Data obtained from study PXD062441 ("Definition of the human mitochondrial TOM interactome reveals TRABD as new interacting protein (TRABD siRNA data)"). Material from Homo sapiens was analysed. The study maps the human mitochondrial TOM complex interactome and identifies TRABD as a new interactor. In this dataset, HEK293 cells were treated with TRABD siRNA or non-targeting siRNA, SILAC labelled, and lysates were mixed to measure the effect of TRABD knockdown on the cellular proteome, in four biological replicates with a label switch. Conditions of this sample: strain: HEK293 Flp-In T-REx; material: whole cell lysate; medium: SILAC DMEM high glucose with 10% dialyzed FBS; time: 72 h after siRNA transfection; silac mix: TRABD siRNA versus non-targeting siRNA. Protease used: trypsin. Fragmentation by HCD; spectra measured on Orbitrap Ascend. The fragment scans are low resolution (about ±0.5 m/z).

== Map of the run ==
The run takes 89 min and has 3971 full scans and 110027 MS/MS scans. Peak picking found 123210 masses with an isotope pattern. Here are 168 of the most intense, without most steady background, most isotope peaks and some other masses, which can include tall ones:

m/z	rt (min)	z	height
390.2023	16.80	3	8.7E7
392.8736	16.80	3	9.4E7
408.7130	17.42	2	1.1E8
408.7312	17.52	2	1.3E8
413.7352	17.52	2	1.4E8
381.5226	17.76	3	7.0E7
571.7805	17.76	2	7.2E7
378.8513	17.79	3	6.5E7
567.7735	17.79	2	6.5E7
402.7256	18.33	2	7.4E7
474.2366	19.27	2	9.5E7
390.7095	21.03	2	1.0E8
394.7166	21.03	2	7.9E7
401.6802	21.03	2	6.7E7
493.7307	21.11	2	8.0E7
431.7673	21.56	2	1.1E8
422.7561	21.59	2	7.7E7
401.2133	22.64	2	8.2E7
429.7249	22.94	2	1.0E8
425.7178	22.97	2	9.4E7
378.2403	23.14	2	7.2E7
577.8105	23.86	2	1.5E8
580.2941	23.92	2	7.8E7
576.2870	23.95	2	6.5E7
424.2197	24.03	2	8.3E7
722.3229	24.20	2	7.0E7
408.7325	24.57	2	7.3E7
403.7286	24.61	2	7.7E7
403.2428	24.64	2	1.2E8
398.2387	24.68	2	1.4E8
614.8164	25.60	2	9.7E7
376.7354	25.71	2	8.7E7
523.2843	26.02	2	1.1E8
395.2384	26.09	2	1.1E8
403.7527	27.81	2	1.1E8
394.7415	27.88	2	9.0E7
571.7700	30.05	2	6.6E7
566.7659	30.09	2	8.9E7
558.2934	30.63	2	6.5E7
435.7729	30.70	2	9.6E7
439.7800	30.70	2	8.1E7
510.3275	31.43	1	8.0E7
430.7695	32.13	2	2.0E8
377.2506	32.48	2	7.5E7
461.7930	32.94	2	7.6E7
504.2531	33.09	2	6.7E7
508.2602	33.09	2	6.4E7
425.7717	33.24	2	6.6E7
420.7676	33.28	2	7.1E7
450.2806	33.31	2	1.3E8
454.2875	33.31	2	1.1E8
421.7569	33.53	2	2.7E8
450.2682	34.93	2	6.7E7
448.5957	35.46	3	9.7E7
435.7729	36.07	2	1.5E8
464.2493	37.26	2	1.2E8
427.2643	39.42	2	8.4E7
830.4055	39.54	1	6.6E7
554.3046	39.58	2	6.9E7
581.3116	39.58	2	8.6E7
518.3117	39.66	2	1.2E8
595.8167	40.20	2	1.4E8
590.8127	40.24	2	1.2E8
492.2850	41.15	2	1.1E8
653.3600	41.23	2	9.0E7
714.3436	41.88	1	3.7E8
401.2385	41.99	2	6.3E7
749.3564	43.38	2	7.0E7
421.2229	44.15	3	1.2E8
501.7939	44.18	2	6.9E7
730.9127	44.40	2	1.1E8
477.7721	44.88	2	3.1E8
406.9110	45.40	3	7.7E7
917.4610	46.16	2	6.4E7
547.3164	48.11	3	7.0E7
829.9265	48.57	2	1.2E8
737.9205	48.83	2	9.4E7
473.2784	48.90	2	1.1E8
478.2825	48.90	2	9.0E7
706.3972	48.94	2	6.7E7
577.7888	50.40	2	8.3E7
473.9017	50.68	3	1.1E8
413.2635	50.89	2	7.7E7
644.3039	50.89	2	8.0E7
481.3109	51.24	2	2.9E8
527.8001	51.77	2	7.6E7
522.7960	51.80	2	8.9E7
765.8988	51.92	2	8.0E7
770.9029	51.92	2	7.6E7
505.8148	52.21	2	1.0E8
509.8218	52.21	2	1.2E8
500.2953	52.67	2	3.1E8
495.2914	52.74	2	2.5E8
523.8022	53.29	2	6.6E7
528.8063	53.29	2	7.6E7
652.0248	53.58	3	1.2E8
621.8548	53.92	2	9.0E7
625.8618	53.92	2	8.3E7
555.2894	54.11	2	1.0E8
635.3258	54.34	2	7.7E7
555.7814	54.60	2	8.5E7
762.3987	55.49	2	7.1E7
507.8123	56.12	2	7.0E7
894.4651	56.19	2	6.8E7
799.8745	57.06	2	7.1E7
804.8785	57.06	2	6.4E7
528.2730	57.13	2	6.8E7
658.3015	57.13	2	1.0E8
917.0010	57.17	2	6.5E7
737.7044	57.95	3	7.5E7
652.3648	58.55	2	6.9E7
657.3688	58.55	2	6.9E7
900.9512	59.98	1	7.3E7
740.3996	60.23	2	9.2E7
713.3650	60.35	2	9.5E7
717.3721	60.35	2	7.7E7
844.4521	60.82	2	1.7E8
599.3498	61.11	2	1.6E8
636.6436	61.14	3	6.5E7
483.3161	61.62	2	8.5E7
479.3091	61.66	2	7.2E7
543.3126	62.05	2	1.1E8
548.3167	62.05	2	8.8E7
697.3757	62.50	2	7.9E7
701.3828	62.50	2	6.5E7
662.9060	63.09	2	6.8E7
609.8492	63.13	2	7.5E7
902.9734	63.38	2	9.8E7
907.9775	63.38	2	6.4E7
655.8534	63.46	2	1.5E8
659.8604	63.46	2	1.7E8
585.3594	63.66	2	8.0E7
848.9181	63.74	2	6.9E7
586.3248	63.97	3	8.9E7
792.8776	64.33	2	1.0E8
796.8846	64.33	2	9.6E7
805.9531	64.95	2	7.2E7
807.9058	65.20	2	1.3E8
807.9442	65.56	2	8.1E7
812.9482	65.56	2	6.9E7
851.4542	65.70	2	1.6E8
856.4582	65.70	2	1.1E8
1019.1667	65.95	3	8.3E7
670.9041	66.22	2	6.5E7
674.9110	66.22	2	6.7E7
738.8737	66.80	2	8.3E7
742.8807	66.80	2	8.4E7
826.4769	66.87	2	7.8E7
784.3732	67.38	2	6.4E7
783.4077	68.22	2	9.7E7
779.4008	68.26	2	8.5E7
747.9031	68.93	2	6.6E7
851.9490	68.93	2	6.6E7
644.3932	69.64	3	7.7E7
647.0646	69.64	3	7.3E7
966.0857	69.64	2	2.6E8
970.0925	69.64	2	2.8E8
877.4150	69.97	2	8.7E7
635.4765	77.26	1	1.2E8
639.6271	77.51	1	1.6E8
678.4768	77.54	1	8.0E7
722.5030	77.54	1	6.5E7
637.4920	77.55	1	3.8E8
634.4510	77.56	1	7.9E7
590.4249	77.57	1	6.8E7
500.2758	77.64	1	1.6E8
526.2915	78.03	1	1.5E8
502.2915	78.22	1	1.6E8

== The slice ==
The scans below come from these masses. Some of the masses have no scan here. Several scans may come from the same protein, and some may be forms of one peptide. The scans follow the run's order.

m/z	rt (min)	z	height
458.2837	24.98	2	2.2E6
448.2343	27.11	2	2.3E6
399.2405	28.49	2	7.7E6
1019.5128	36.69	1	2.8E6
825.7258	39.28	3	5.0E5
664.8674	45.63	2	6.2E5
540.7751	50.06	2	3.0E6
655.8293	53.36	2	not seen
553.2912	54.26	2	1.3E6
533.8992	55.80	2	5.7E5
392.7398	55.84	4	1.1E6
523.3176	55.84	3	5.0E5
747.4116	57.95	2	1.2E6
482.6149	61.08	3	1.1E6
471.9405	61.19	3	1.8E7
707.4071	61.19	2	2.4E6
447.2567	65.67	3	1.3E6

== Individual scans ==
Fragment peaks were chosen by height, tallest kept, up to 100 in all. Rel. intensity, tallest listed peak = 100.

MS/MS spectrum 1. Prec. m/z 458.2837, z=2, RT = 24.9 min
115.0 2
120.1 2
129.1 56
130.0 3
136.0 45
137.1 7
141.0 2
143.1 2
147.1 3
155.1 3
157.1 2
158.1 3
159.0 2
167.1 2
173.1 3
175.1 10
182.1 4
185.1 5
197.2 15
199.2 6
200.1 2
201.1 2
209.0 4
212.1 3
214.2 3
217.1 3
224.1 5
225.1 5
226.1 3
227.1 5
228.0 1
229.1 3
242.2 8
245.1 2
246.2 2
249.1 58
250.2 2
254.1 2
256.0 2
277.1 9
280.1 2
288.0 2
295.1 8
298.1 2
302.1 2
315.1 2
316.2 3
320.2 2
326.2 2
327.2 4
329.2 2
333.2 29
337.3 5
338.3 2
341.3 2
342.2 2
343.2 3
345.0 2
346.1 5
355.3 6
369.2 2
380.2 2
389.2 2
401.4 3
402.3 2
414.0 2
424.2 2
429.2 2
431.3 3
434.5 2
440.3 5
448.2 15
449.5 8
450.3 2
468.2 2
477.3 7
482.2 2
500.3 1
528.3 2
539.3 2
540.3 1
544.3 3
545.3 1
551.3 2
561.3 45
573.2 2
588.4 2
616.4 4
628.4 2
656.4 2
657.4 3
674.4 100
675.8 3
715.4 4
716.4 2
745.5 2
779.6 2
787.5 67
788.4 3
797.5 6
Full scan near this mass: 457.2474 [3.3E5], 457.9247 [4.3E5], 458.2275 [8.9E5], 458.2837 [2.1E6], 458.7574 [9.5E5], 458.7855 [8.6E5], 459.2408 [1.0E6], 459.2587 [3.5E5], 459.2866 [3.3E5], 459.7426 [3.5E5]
Top hit: KLILDSAR
Match confidence: 0.99
Competing matches: none
Source protein: Transketolase (TKT, P29401)
Fragment annotation: 175.1 -> y1 | 246.2 -> y2 | 333.2 -> y3 | 448.2 -> y4 | 561.3 -> y5 | 674.4 -> y6 | 787.5 -> y7 | 242.2 -> b2 | 355.3 -> b3 | 158.1 -> y1-NH3 | 316.2 -> y3-NH3 | 544.3 -> y5-NH3 | 656.4 -> y6-H2O | 657.4 -> y6-NH3 | 224.1 -> b2-H2O | 337.3 -> b3-H2O | 214.2 -> a2 | 327.2 -> a3 | 788.4 -> y7 13C

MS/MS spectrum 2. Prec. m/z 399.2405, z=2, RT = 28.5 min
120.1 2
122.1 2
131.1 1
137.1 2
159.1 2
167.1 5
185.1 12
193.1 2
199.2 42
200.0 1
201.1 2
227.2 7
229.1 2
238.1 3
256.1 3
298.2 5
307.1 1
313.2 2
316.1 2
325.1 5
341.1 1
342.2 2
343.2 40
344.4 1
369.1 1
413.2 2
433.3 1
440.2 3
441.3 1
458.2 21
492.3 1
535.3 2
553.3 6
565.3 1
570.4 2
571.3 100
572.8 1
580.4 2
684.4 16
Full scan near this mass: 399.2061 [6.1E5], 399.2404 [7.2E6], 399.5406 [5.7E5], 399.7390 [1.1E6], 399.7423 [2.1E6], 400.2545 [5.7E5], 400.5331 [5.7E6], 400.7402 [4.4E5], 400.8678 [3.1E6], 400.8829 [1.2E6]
Top hit: LILDSAR(+10.01)
Match confidence: 0.99
Competing matches: none
Source protein: Transketolase (TKT, P29401)
Fragment annotation: 185.1 -> y1 | 256.1 -> y2 | 343.2 -> y3 | 458.2 -> y4 | 571.3 -> y5 | 684.4 -> y6 | 227.2 -> b2 | 167.1 -> y1-H2O | 238.1 -> y2-H2O | 325.1 -> y3-H2O | 440.2 -> y4-H2O | 553.3 -> y5-H2O | 199.2 -> a2

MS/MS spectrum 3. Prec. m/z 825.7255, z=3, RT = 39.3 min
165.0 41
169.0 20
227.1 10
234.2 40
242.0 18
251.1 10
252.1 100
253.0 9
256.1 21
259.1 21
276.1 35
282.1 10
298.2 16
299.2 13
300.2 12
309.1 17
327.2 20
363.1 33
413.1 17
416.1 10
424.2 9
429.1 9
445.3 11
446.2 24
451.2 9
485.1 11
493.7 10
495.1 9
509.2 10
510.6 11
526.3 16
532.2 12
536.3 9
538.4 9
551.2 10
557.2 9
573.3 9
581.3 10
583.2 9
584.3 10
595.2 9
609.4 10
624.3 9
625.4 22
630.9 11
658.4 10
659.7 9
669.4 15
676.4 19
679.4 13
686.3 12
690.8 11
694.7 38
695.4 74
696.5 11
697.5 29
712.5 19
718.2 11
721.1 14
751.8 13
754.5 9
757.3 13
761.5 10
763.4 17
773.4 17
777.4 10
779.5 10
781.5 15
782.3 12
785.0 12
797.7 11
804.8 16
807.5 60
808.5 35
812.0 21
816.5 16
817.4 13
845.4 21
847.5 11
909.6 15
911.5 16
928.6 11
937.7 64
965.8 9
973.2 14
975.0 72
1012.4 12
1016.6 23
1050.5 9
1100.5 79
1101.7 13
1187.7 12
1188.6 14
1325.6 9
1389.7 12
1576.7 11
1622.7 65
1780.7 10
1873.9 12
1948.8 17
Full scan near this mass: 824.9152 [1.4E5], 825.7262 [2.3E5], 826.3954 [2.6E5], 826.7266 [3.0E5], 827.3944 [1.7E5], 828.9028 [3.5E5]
Top hit: FQPASAPAEDC(+57.02)ISSSTEPK(+8.01)PDPK(+8.01)
Match confidence: 0.90
Competing matches: none
Source protein: Cytoskeleton-associated protein 5 (CKAP5, Q14008)
Fragment annotation: 252.1 -> y2 | 697.5 -> y6 | 1188.6 -> y11 | 595.2 -> y11++ | 1576.7 -> y14 | 1873.9 -> y17 | 937.7 -> y17++ | 625.4 -> y17+++ | 973.2 -> y18++ | 1016.6 -> y19++ | 1100.5 -> y21++ | 276.1 -> b2 | 234.2 -> y2-H2O | 446.2 -> y4-H2O | 583.2 -> y5-NH3 | 909.6 -> y8-H2O | 259.1 -> b2-NH3 | 584.3 -> b6-H2O | 816.5 -> b16-H2O++

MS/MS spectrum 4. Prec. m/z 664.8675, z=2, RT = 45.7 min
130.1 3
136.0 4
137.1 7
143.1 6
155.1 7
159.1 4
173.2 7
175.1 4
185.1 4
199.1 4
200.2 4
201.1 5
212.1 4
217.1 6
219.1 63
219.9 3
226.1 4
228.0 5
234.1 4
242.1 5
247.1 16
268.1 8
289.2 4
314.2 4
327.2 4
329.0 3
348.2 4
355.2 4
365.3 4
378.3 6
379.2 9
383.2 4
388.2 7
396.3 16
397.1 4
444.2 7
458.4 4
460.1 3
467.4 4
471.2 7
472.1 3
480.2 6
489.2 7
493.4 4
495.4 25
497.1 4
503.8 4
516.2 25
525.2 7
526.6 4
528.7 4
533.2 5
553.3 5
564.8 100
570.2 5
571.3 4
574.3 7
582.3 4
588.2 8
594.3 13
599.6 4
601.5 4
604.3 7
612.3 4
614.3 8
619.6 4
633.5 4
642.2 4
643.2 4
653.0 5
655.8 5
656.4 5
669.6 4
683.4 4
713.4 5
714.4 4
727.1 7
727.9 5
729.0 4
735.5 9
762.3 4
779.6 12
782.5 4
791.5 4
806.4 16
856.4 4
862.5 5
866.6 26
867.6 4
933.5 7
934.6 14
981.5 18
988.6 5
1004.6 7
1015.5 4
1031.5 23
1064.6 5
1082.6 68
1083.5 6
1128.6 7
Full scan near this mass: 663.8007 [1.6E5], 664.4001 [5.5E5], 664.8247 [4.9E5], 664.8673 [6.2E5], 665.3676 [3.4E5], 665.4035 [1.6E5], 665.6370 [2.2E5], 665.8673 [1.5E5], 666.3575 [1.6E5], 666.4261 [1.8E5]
Top hit: FVTDSNAVVQLK(+8.01)
Match confidence: 0.99
Competing matches: none
Source protein: Cytoskeleton-associated protein 5 (CKAP5, Q14008)
Fragment annotation: 155.1 -> y1 | 268.1 -> y2 | 396.3 -> y3 | 495.4 -> y4 | 594.3 -> y5 | 779.6 -> y7 | 866.6 -> y8 | 981.5 -> y9 | 1082.6 -> y10 | 247.1 -> b2 | 348.2 -> b3 | 735.5 -> b7 | 933.5 -> b9 | 137.1 -> y1-H2O | 378.3 -> y3-H2O | 379.2 -> y3-NH3 | 1064.6 -> y10-H2O | 219.1 -> a2 | 806.4 -> a8 | 397.1 -> y3 13C | 867.6 -> y8 13C | 1083.5 -> y10 13C

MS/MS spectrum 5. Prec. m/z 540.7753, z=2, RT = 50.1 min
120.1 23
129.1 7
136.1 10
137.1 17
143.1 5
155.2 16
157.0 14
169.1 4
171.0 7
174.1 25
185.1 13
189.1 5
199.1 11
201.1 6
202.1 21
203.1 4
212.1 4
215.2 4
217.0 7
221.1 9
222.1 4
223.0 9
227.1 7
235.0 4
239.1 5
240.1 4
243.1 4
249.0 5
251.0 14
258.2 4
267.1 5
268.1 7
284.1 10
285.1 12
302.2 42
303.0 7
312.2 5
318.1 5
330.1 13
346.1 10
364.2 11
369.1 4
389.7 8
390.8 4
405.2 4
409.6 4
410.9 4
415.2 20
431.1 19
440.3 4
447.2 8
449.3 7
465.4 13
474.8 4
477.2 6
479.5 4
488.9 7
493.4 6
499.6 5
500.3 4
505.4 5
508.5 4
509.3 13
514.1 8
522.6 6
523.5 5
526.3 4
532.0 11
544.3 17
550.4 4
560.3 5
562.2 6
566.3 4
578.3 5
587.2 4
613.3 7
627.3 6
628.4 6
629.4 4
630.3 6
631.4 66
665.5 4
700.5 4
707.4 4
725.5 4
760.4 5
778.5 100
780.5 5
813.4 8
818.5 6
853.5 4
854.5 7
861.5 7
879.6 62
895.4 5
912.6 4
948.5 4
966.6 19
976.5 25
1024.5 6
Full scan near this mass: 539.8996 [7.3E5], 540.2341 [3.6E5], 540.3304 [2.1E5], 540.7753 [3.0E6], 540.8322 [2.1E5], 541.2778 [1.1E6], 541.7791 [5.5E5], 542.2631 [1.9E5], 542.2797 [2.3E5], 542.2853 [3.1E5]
Top hit: NSTFSEIFK(+8.01)
Match confidence: 0.99
Competing matches: none
Source protein: Transketolase (TKT, P29401)
Fragment annotation: 155.2 -> y1 | 302.2 -> y2 | 415.2 -> y3 | 544.3 -> y4 | 631.4 -> y5 | 778.5 -> y6 | 879.6 -> y7 | 966.6 -> y8 | 202.1 -> b2 | 137.1 -> y1-H2O | 284.1 -> y2-H2O | 760.4 -> y6-H2O | 861.5 -> y7-H2O | 948.5 -> y8-H2O | 185.1 -> b2-NH3 | 285.1 -> b3-H2O | 174.1 -> a2 | 509.3 -> a5 | 532.0 -> precursor-H2O++ | 120.1 -> imm(F)

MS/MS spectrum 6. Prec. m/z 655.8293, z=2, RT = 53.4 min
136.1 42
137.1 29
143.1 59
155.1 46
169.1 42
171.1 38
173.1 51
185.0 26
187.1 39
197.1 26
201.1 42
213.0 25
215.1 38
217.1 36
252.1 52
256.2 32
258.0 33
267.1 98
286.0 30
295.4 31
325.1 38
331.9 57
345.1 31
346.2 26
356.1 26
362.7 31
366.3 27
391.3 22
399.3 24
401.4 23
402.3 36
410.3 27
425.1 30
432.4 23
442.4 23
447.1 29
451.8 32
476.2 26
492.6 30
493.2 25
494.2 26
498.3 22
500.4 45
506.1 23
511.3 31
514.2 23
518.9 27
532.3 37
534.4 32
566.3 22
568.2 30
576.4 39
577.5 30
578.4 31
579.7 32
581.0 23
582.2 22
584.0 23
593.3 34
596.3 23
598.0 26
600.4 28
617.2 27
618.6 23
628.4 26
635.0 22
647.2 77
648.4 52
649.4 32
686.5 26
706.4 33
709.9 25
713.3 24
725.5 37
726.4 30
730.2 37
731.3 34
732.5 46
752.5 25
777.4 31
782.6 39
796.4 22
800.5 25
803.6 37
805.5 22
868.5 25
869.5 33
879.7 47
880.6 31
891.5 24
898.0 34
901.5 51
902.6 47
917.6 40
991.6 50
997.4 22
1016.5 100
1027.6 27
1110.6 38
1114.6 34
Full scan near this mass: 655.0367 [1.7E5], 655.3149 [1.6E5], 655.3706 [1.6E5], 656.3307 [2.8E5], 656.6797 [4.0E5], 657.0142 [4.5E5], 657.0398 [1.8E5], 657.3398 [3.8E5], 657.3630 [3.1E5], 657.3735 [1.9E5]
Top hit: FFDTNTSVLMK(+8.01)
Match confidence: 0.99
Competing matches: none
Source protein: Cytoskeleton-associated protein 5 (CKAP5, Q14008)
Fragment annotation: 155.1 -> y1 | 286.0 -> y2 | 399.3 -> y3 | 498.3 -> y4 | 686.5 -> y6 | 800.5 -> y7 | 901.5 -> y8 | 1016.5 -> y9 | 410.3 -> b3 | 511.3 -> b4 | 493.2 -> b4-H2O | 796.4 -> b7-NH3 | 267.1 -> a2 | 647.2 -> precursor-H2O++

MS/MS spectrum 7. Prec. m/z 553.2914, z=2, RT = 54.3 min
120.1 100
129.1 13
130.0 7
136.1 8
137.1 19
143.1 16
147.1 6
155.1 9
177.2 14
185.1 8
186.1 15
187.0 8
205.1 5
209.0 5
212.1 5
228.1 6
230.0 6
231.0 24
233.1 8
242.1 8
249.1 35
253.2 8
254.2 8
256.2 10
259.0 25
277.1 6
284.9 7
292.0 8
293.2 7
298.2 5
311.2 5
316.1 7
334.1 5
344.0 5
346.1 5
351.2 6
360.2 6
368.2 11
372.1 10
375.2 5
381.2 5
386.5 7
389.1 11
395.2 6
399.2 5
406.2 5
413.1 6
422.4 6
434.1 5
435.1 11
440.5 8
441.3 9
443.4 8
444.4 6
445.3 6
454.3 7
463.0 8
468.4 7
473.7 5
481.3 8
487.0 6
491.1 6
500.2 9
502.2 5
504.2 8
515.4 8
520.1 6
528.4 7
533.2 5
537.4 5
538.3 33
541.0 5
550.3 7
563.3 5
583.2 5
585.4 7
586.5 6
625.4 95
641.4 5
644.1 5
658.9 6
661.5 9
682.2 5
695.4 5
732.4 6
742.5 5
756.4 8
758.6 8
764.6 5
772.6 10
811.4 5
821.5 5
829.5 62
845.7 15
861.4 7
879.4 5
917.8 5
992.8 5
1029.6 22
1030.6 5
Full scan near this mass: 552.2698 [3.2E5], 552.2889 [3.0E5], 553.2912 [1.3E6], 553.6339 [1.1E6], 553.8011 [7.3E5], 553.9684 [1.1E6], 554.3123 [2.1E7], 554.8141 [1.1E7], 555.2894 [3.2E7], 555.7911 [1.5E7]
Top hit: EFGFSGLNVK(+8.01)
Match confidence: 0.99
Competing matches: none
Source protein: Cytoskeleton-associated protein 5 (CKAP5, Q14008)
Fragment annotation: 155.1 -> y1 | 368.2 -> y3 | 538.3 -> y5 | 625.4 -> y6 | 772.6 -> y7 | 829.5 -> y8 | 277.1 -> b2 | 334.1 -> b3 | 137.1 -> y1-H2O | 811.4 -> y8-H2O | 259.0 -> b2-H2O | 316.1 -> b3-H2O | 550.3 -> b5-H2O | 249.1 -> a2 | 481.3 -> y4 or b4 | 120.1 -> imm(F)

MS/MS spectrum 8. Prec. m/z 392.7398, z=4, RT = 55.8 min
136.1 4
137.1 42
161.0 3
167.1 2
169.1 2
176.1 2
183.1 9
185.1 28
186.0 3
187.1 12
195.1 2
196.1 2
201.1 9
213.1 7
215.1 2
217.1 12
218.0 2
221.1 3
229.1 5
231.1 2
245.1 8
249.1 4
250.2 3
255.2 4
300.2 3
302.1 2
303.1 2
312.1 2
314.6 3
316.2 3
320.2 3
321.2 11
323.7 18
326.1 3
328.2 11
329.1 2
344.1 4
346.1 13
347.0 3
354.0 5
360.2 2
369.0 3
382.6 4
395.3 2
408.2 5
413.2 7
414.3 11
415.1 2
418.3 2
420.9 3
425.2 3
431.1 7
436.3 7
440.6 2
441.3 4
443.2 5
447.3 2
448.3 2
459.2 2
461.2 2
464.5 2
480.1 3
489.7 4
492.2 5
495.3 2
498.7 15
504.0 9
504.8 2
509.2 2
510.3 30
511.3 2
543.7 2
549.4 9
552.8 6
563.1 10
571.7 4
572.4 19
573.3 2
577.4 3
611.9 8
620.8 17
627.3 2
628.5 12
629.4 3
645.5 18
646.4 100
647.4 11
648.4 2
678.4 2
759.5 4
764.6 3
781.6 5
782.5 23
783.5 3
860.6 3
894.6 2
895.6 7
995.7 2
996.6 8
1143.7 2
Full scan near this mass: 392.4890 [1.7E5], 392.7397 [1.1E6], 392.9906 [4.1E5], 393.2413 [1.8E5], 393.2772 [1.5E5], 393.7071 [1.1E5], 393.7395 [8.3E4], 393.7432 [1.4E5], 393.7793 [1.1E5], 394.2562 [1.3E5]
Top hit: VLDPFTIK(+8.01)PLDR(+10.01)K(+8.01)
Match confidence: 0.99
Competing matches: none
Source protein: Transketolase (TKT, P29401)
Fragment annotation: 321.2 -> y2 | 436.3 -> y3 | 549.4 -> y4 | 646.4 -> y5 | 323.7 -> y5++ | 782.5 -> y6 | 895.6 -> y7 | 448.3 -> y7++ | 996.6 -> y8 | 498.7 -> y8++ | 1143.7 -> y9 | 620.8 -> y10++ | 414.3 -> y10+++ | 678.4 -> y11++ | 328.2 -> b3 | 425.2 -> b4 | 510.3 -> b9++ | 137.1 -> y1-H2O | 628.5 -> y5-H2O | 764.6 -> y6-H2O | 300.2 -> a3 | 572.4 -> b5 or y9++ | 647.4 -> y5 13C | 783.5 -> y6 13C

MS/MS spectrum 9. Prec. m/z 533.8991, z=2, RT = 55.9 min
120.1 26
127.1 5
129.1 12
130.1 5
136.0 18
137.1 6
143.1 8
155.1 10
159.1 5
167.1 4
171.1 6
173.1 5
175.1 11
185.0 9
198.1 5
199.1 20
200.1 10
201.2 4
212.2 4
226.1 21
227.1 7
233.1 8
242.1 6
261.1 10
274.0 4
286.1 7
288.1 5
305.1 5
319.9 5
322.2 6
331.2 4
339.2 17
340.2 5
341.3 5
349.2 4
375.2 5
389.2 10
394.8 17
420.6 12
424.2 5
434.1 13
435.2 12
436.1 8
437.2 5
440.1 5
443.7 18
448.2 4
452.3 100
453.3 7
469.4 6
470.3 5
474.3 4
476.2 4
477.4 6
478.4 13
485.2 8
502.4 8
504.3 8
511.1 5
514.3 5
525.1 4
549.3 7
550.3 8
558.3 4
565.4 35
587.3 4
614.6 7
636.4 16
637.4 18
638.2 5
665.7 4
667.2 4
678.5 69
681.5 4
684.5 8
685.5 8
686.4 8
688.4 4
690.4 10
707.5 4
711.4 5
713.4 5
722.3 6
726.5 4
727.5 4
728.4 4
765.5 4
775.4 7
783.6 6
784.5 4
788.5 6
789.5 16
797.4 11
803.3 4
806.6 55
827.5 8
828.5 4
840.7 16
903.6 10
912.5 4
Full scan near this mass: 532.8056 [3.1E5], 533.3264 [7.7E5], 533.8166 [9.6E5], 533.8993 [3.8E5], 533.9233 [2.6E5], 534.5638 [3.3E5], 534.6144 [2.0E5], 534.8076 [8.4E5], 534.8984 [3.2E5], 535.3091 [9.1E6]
Top hit: IILLK(+8.01)PIIK(+8.01)
Match confidence: 0.75
Competing matches: something else 0.25
Source protein: Cytoskeleton-associated protein 5 (CKAP5, Q14008), if the peptide is right
Fragment annotation: 155.1 -> y1 | 478.4 -> y4 | 614.6 -> y5 | 727.5 -> y6 | 840.7 -> y7 | 322.2 -> b3-H2O | 199.1 -> a2

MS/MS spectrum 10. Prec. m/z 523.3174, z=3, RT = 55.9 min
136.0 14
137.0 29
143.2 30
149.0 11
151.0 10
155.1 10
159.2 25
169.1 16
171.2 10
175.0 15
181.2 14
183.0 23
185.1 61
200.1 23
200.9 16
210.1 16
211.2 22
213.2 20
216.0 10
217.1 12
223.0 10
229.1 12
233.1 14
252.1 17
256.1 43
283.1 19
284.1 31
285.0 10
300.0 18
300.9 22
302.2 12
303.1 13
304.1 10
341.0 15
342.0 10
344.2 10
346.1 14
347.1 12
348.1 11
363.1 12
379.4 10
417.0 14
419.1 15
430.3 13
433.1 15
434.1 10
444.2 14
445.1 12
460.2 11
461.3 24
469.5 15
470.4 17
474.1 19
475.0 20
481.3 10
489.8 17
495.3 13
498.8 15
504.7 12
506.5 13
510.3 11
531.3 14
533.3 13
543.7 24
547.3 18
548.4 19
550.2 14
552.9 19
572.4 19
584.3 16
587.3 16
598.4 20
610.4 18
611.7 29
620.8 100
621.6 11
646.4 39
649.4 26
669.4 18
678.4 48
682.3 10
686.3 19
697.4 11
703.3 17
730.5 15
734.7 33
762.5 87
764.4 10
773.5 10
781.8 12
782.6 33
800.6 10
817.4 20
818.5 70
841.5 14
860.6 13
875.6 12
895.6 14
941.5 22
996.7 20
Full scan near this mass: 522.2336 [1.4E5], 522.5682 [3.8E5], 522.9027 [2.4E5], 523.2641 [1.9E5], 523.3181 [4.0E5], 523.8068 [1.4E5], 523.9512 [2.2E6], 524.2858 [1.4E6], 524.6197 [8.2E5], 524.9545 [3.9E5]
Same neutral mass as scan 8, at another charge and at about the same time. Recurring here: scan 8's y5, y6, y7, y8, y8++, y10++ and y11++.
Top hit: VLDPFTIK(+8.01)PLDR(+10.01)K(+8.01)
Match confidence: 0.99
Competing matches: none
Source protein: Transketolase (TKT, P29401)
Fragment annotation: 155.1 -> y1 | 646.4 -> y5 | 782.6 -> y6 | 895.6 -> y7 | 996.7 -> y8 | 498.8 -> y8++ | 620.8 -> y10++ | 678.4 -> y11++ | 734.7 -> y12++ | 213.2 -> b2 | 185.1 -> a2 | 572.4 -> b5 or y9++

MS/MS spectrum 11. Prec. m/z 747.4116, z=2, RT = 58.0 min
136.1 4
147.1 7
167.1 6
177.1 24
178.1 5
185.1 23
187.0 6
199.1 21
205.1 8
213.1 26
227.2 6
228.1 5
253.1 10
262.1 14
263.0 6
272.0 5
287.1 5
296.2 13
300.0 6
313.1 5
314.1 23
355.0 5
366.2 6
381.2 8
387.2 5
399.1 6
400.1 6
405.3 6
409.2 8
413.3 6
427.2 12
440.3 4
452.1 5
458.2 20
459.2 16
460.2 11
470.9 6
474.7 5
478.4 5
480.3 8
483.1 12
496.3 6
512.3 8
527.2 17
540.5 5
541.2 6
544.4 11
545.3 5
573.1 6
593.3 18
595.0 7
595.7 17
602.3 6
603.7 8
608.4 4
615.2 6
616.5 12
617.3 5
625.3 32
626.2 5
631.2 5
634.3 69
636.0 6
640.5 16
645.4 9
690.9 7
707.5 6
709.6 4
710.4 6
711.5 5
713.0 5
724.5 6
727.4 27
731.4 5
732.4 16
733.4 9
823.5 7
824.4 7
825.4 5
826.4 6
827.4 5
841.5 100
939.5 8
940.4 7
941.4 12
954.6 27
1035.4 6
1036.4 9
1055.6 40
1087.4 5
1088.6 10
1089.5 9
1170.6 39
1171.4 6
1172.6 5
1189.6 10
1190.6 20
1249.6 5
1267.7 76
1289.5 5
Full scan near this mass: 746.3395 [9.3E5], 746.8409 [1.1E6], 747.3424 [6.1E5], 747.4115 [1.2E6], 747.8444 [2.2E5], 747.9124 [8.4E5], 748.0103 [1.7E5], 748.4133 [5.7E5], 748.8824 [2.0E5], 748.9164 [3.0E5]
Top hit: LLPDTINSINLDR(+10.01)
Match confidence: 0.99
Competing matches: none
Source protein: Cytoskeleton-associated protein 5 (CKAP5, Q14008)
Fragment annotation: 185.1 -> y1 | 300.0 -> y2 | 413.3 -> y3 | 527.2 -> y4 | 640.5 -> y5 | 727.4 -> y6 | 841.5 -> y7 | 954.6 -> y8 | 1055.6 -> y9 | 1170.6 -> y10 | 1267.7 -> y11 | 634.3 -> y11++ | 690.9 -> y12++ | 227.2 -> b2 | 540.5 -> b5 | 167.1 -> y1-H2O | 710.4 -> y6-NH3 | 823.5 -> y7-H2O | 824.4 -> y7-NH3 | 1249.6 -> y11-H2O | 199.1 -> a2 | 296.2 -> a3 | 512.3 -> a5 | 625.3 -> y11-H2O++ or a6

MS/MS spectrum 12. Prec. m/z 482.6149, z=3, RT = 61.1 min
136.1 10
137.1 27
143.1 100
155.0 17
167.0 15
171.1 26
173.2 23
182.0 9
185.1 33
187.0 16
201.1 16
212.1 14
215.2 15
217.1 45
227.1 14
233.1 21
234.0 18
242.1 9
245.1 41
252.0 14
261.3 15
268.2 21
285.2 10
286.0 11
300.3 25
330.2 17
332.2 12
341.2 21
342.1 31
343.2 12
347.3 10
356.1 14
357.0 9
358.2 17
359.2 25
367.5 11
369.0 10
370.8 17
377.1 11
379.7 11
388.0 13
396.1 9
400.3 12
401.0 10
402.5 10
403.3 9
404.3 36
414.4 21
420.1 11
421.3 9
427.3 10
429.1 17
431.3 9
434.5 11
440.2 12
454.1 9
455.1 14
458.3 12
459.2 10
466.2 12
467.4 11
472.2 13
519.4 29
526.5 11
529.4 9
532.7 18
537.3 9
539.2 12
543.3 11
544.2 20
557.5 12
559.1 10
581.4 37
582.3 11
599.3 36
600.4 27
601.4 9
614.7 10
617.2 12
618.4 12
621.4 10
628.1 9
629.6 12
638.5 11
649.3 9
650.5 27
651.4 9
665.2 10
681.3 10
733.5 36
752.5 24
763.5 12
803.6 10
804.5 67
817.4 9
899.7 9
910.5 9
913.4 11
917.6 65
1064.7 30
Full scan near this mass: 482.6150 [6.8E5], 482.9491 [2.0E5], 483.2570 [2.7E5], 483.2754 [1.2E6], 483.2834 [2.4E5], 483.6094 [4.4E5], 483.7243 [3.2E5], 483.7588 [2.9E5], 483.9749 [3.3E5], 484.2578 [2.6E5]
Top hit: AVNPFLADVDK(+8.01)LK(+8.01)
Match confidence: 0.99
Competing matches: none
Source protein: Cytoskeleton-associated protein 5 (CKAP5, Q14008)
Fragment annotation: 155.0 -> y1 | 268.2 -> y2 | 404.3 -> y3 | 519.4 -> y4 | 618.4 -> y5 | 733.5 -> y6 | 367.5 -> y6++ | 245.1 -> y6+++ | 804.5 -> y7 | 917.6 -> y8 | 1064.7 -> y9 | 581.4 -> y10++ | 638.5 -> y11++ | 171.1 -> b2 | 285.2 -> b3 | 137.1 -> y1-H2O | 143.1 -> a2

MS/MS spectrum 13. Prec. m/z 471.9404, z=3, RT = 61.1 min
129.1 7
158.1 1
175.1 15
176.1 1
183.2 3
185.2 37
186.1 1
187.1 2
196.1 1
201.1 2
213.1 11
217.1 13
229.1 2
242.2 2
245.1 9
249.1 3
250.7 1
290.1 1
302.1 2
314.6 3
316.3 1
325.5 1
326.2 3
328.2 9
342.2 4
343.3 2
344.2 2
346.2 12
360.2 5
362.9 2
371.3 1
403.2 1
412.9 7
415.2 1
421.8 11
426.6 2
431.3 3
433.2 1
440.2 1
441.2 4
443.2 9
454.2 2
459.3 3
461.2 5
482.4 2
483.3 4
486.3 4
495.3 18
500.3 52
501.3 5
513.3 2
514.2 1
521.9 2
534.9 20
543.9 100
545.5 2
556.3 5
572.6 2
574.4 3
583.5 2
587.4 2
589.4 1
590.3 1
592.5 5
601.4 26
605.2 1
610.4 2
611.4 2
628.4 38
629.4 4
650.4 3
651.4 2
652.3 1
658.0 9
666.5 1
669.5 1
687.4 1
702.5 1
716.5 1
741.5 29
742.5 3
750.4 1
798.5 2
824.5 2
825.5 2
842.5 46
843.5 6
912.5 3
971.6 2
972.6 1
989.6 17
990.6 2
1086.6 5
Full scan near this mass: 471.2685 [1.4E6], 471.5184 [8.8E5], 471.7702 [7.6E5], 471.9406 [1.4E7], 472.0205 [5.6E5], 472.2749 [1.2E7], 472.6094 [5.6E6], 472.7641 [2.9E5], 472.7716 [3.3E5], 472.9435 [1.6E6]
Against scan 8, the neutral mass is about 154.13 Da lighter. Recurring here: scan 8's b3. Moved by the same mass, divided by the ion's charge: that scan's y6 to 628.4 (y5 here), y7 to 741.5 (y6 here), y8 to 842.5 (y7 here), y8++ to 421.8 (y7++ here), y9 to 989.6 (y8 here).
Top hit: VLDPFTIKPLDR
Match confidence: 0.99
Competing matches: none
Source protein: Transketolase (TKT, P29401)
Fragment annotation: 175.1 -> y1 | 500.3 -> y4 | 628.4 -> y5 | 741.5 -> y6 | 842.5 -> y7 | 421.8 -> y7++ | 989.6 -> y8 | 495.3 -> y8++ | 1086.6 -> y9 | 543.9 -> y9++ | 601.4 -> y10++ | 658.0 -> y11++ | 213.1 -> b2 | 328.2 -> b3 | 483.3 -> y4-NH3 | 824.5 -> y7-H2O | 486.3 -> y8-H2O++ | 534.9 -> y9-H2O++ | 185.2 -> a2 | 501.3 -> y4 13C | 629.4 -> y5 13C | 742.5 -> y6 13C | 843.5 -> y7 13C | 990.6 -> y8 13C

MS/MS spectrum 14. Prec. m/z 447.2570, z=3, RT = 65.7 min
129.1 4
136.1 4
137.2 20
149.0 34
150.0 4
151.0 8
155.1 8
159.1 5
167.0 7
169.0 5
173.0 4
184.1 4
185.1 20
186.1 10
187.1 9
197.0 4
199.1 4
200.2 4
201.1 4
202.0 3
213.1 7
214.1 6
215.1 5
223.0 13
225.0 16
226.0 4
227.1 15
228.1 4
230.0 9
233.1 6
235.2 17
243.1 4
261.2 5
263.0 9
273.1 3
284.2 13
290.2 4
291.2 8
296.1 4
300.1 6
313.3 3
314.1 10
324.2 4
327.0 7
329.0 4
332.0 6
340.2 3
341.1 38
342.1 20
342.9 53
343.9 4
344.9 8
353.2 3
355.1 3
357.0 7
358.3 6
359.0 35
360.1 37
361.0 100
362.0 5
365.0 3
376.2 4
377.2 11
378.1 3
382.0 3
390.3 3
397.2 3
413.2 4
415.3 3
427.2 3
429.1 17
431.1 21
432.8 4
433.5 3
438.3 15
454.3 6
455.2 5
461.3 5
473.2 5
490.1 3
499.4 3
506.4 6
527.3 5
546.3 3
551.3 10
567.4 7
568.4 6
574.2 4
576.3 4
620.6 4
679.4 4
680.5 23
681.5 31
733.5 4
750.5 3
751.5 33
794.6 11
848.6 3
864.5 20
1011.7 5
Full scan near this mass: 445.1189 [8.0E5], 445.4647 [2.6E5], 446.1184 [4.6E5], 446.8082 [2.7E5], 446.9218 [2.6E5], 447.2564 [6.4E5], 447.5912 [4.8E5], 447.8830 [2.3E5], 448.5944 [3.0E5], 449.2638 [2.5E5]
Top hit: VNDFLAEIFK(+8.01)K(+8.01)
Match confidence: 0.99
Competing matches: none
Source protein: Cytoskeleton-associated protein 5 (CKAP5, Q14008)
Fragment annotation: 155.1 -> y1 | 291.2 -> y2 | 438.3 -> y3 | 551.3 -> y4 | 680.5 -> y5 | 341.1 -> y5++ | 751.5 -> y6 | 864.5 -> y7 | 432.8 -> y7++ | 1011.7 -> y8 | 506.4 -> y8++

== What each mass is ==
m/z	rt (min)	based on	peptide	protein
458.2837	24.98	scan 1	KLILDSAR	TKT
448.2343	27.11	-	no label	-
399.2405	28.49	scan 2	LILDSAR(+10.01)	TKT
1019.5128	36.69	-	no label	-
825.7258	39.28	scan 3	FQPASAPAEDC(+57.02)ISSSTEPK(+8.01)PDPK(+8.01)	CKAP5
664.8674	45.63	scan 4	FVTDSNAVVQLK(+8.01)	CKAP5
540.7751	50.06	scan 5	NSTFSEIFK(+8.01)	TKT
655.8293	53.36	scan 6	FFDTNTSVLMK(+8.01)	CKAP5
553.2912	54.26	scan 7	EFGFSGLNVK(+8.01)	CKAP5
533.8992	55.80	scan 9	IILLK(+8.01)PIIK(+8.01) (uncertain)	CKAP5, if the peptide is right
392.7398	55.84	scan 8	VLDPFTIK(+8.01)PLDR(+10.01)K(+8.01)	TKT
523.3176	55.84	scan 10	VLDPFTIK(+8.01)PLDR(+10.01)K(+8.01)	TKT
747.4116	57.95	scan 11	LLPDTINSINLDR(+10.01)	CKAP5
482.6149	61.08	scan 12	AVNPFLADVDK(+8.01)LK(+8.01)	CKAP5
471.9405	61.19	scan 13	VLDPFTIKPLDR	TKT
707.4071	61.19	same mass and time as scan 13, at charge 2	VLDPFTIKPLDR	TKT
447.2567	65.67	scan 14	VNDFLAEIFK(+8.01)K(+8.01)	CKAP5

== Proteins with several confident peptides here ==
- Scans 1, 2, 5, 8, 10 and 13: 5 peptides of Transketolase (TKT, P29401). These scans cover residues 344-352 and 531-550 of its 623 residues.
- Scans 3, 4, 6, 7, 11, 12 and 14: 7 peptides of Cytoskeleton-associated protein 5 (CKAP5, Q14008). These scans cover residues 56-67, 474-486, 745-754, 1103-1125, 1253-1263, 1719-1731 and 1829-1839 of its 2032 residues. Scan 9 may belong here too.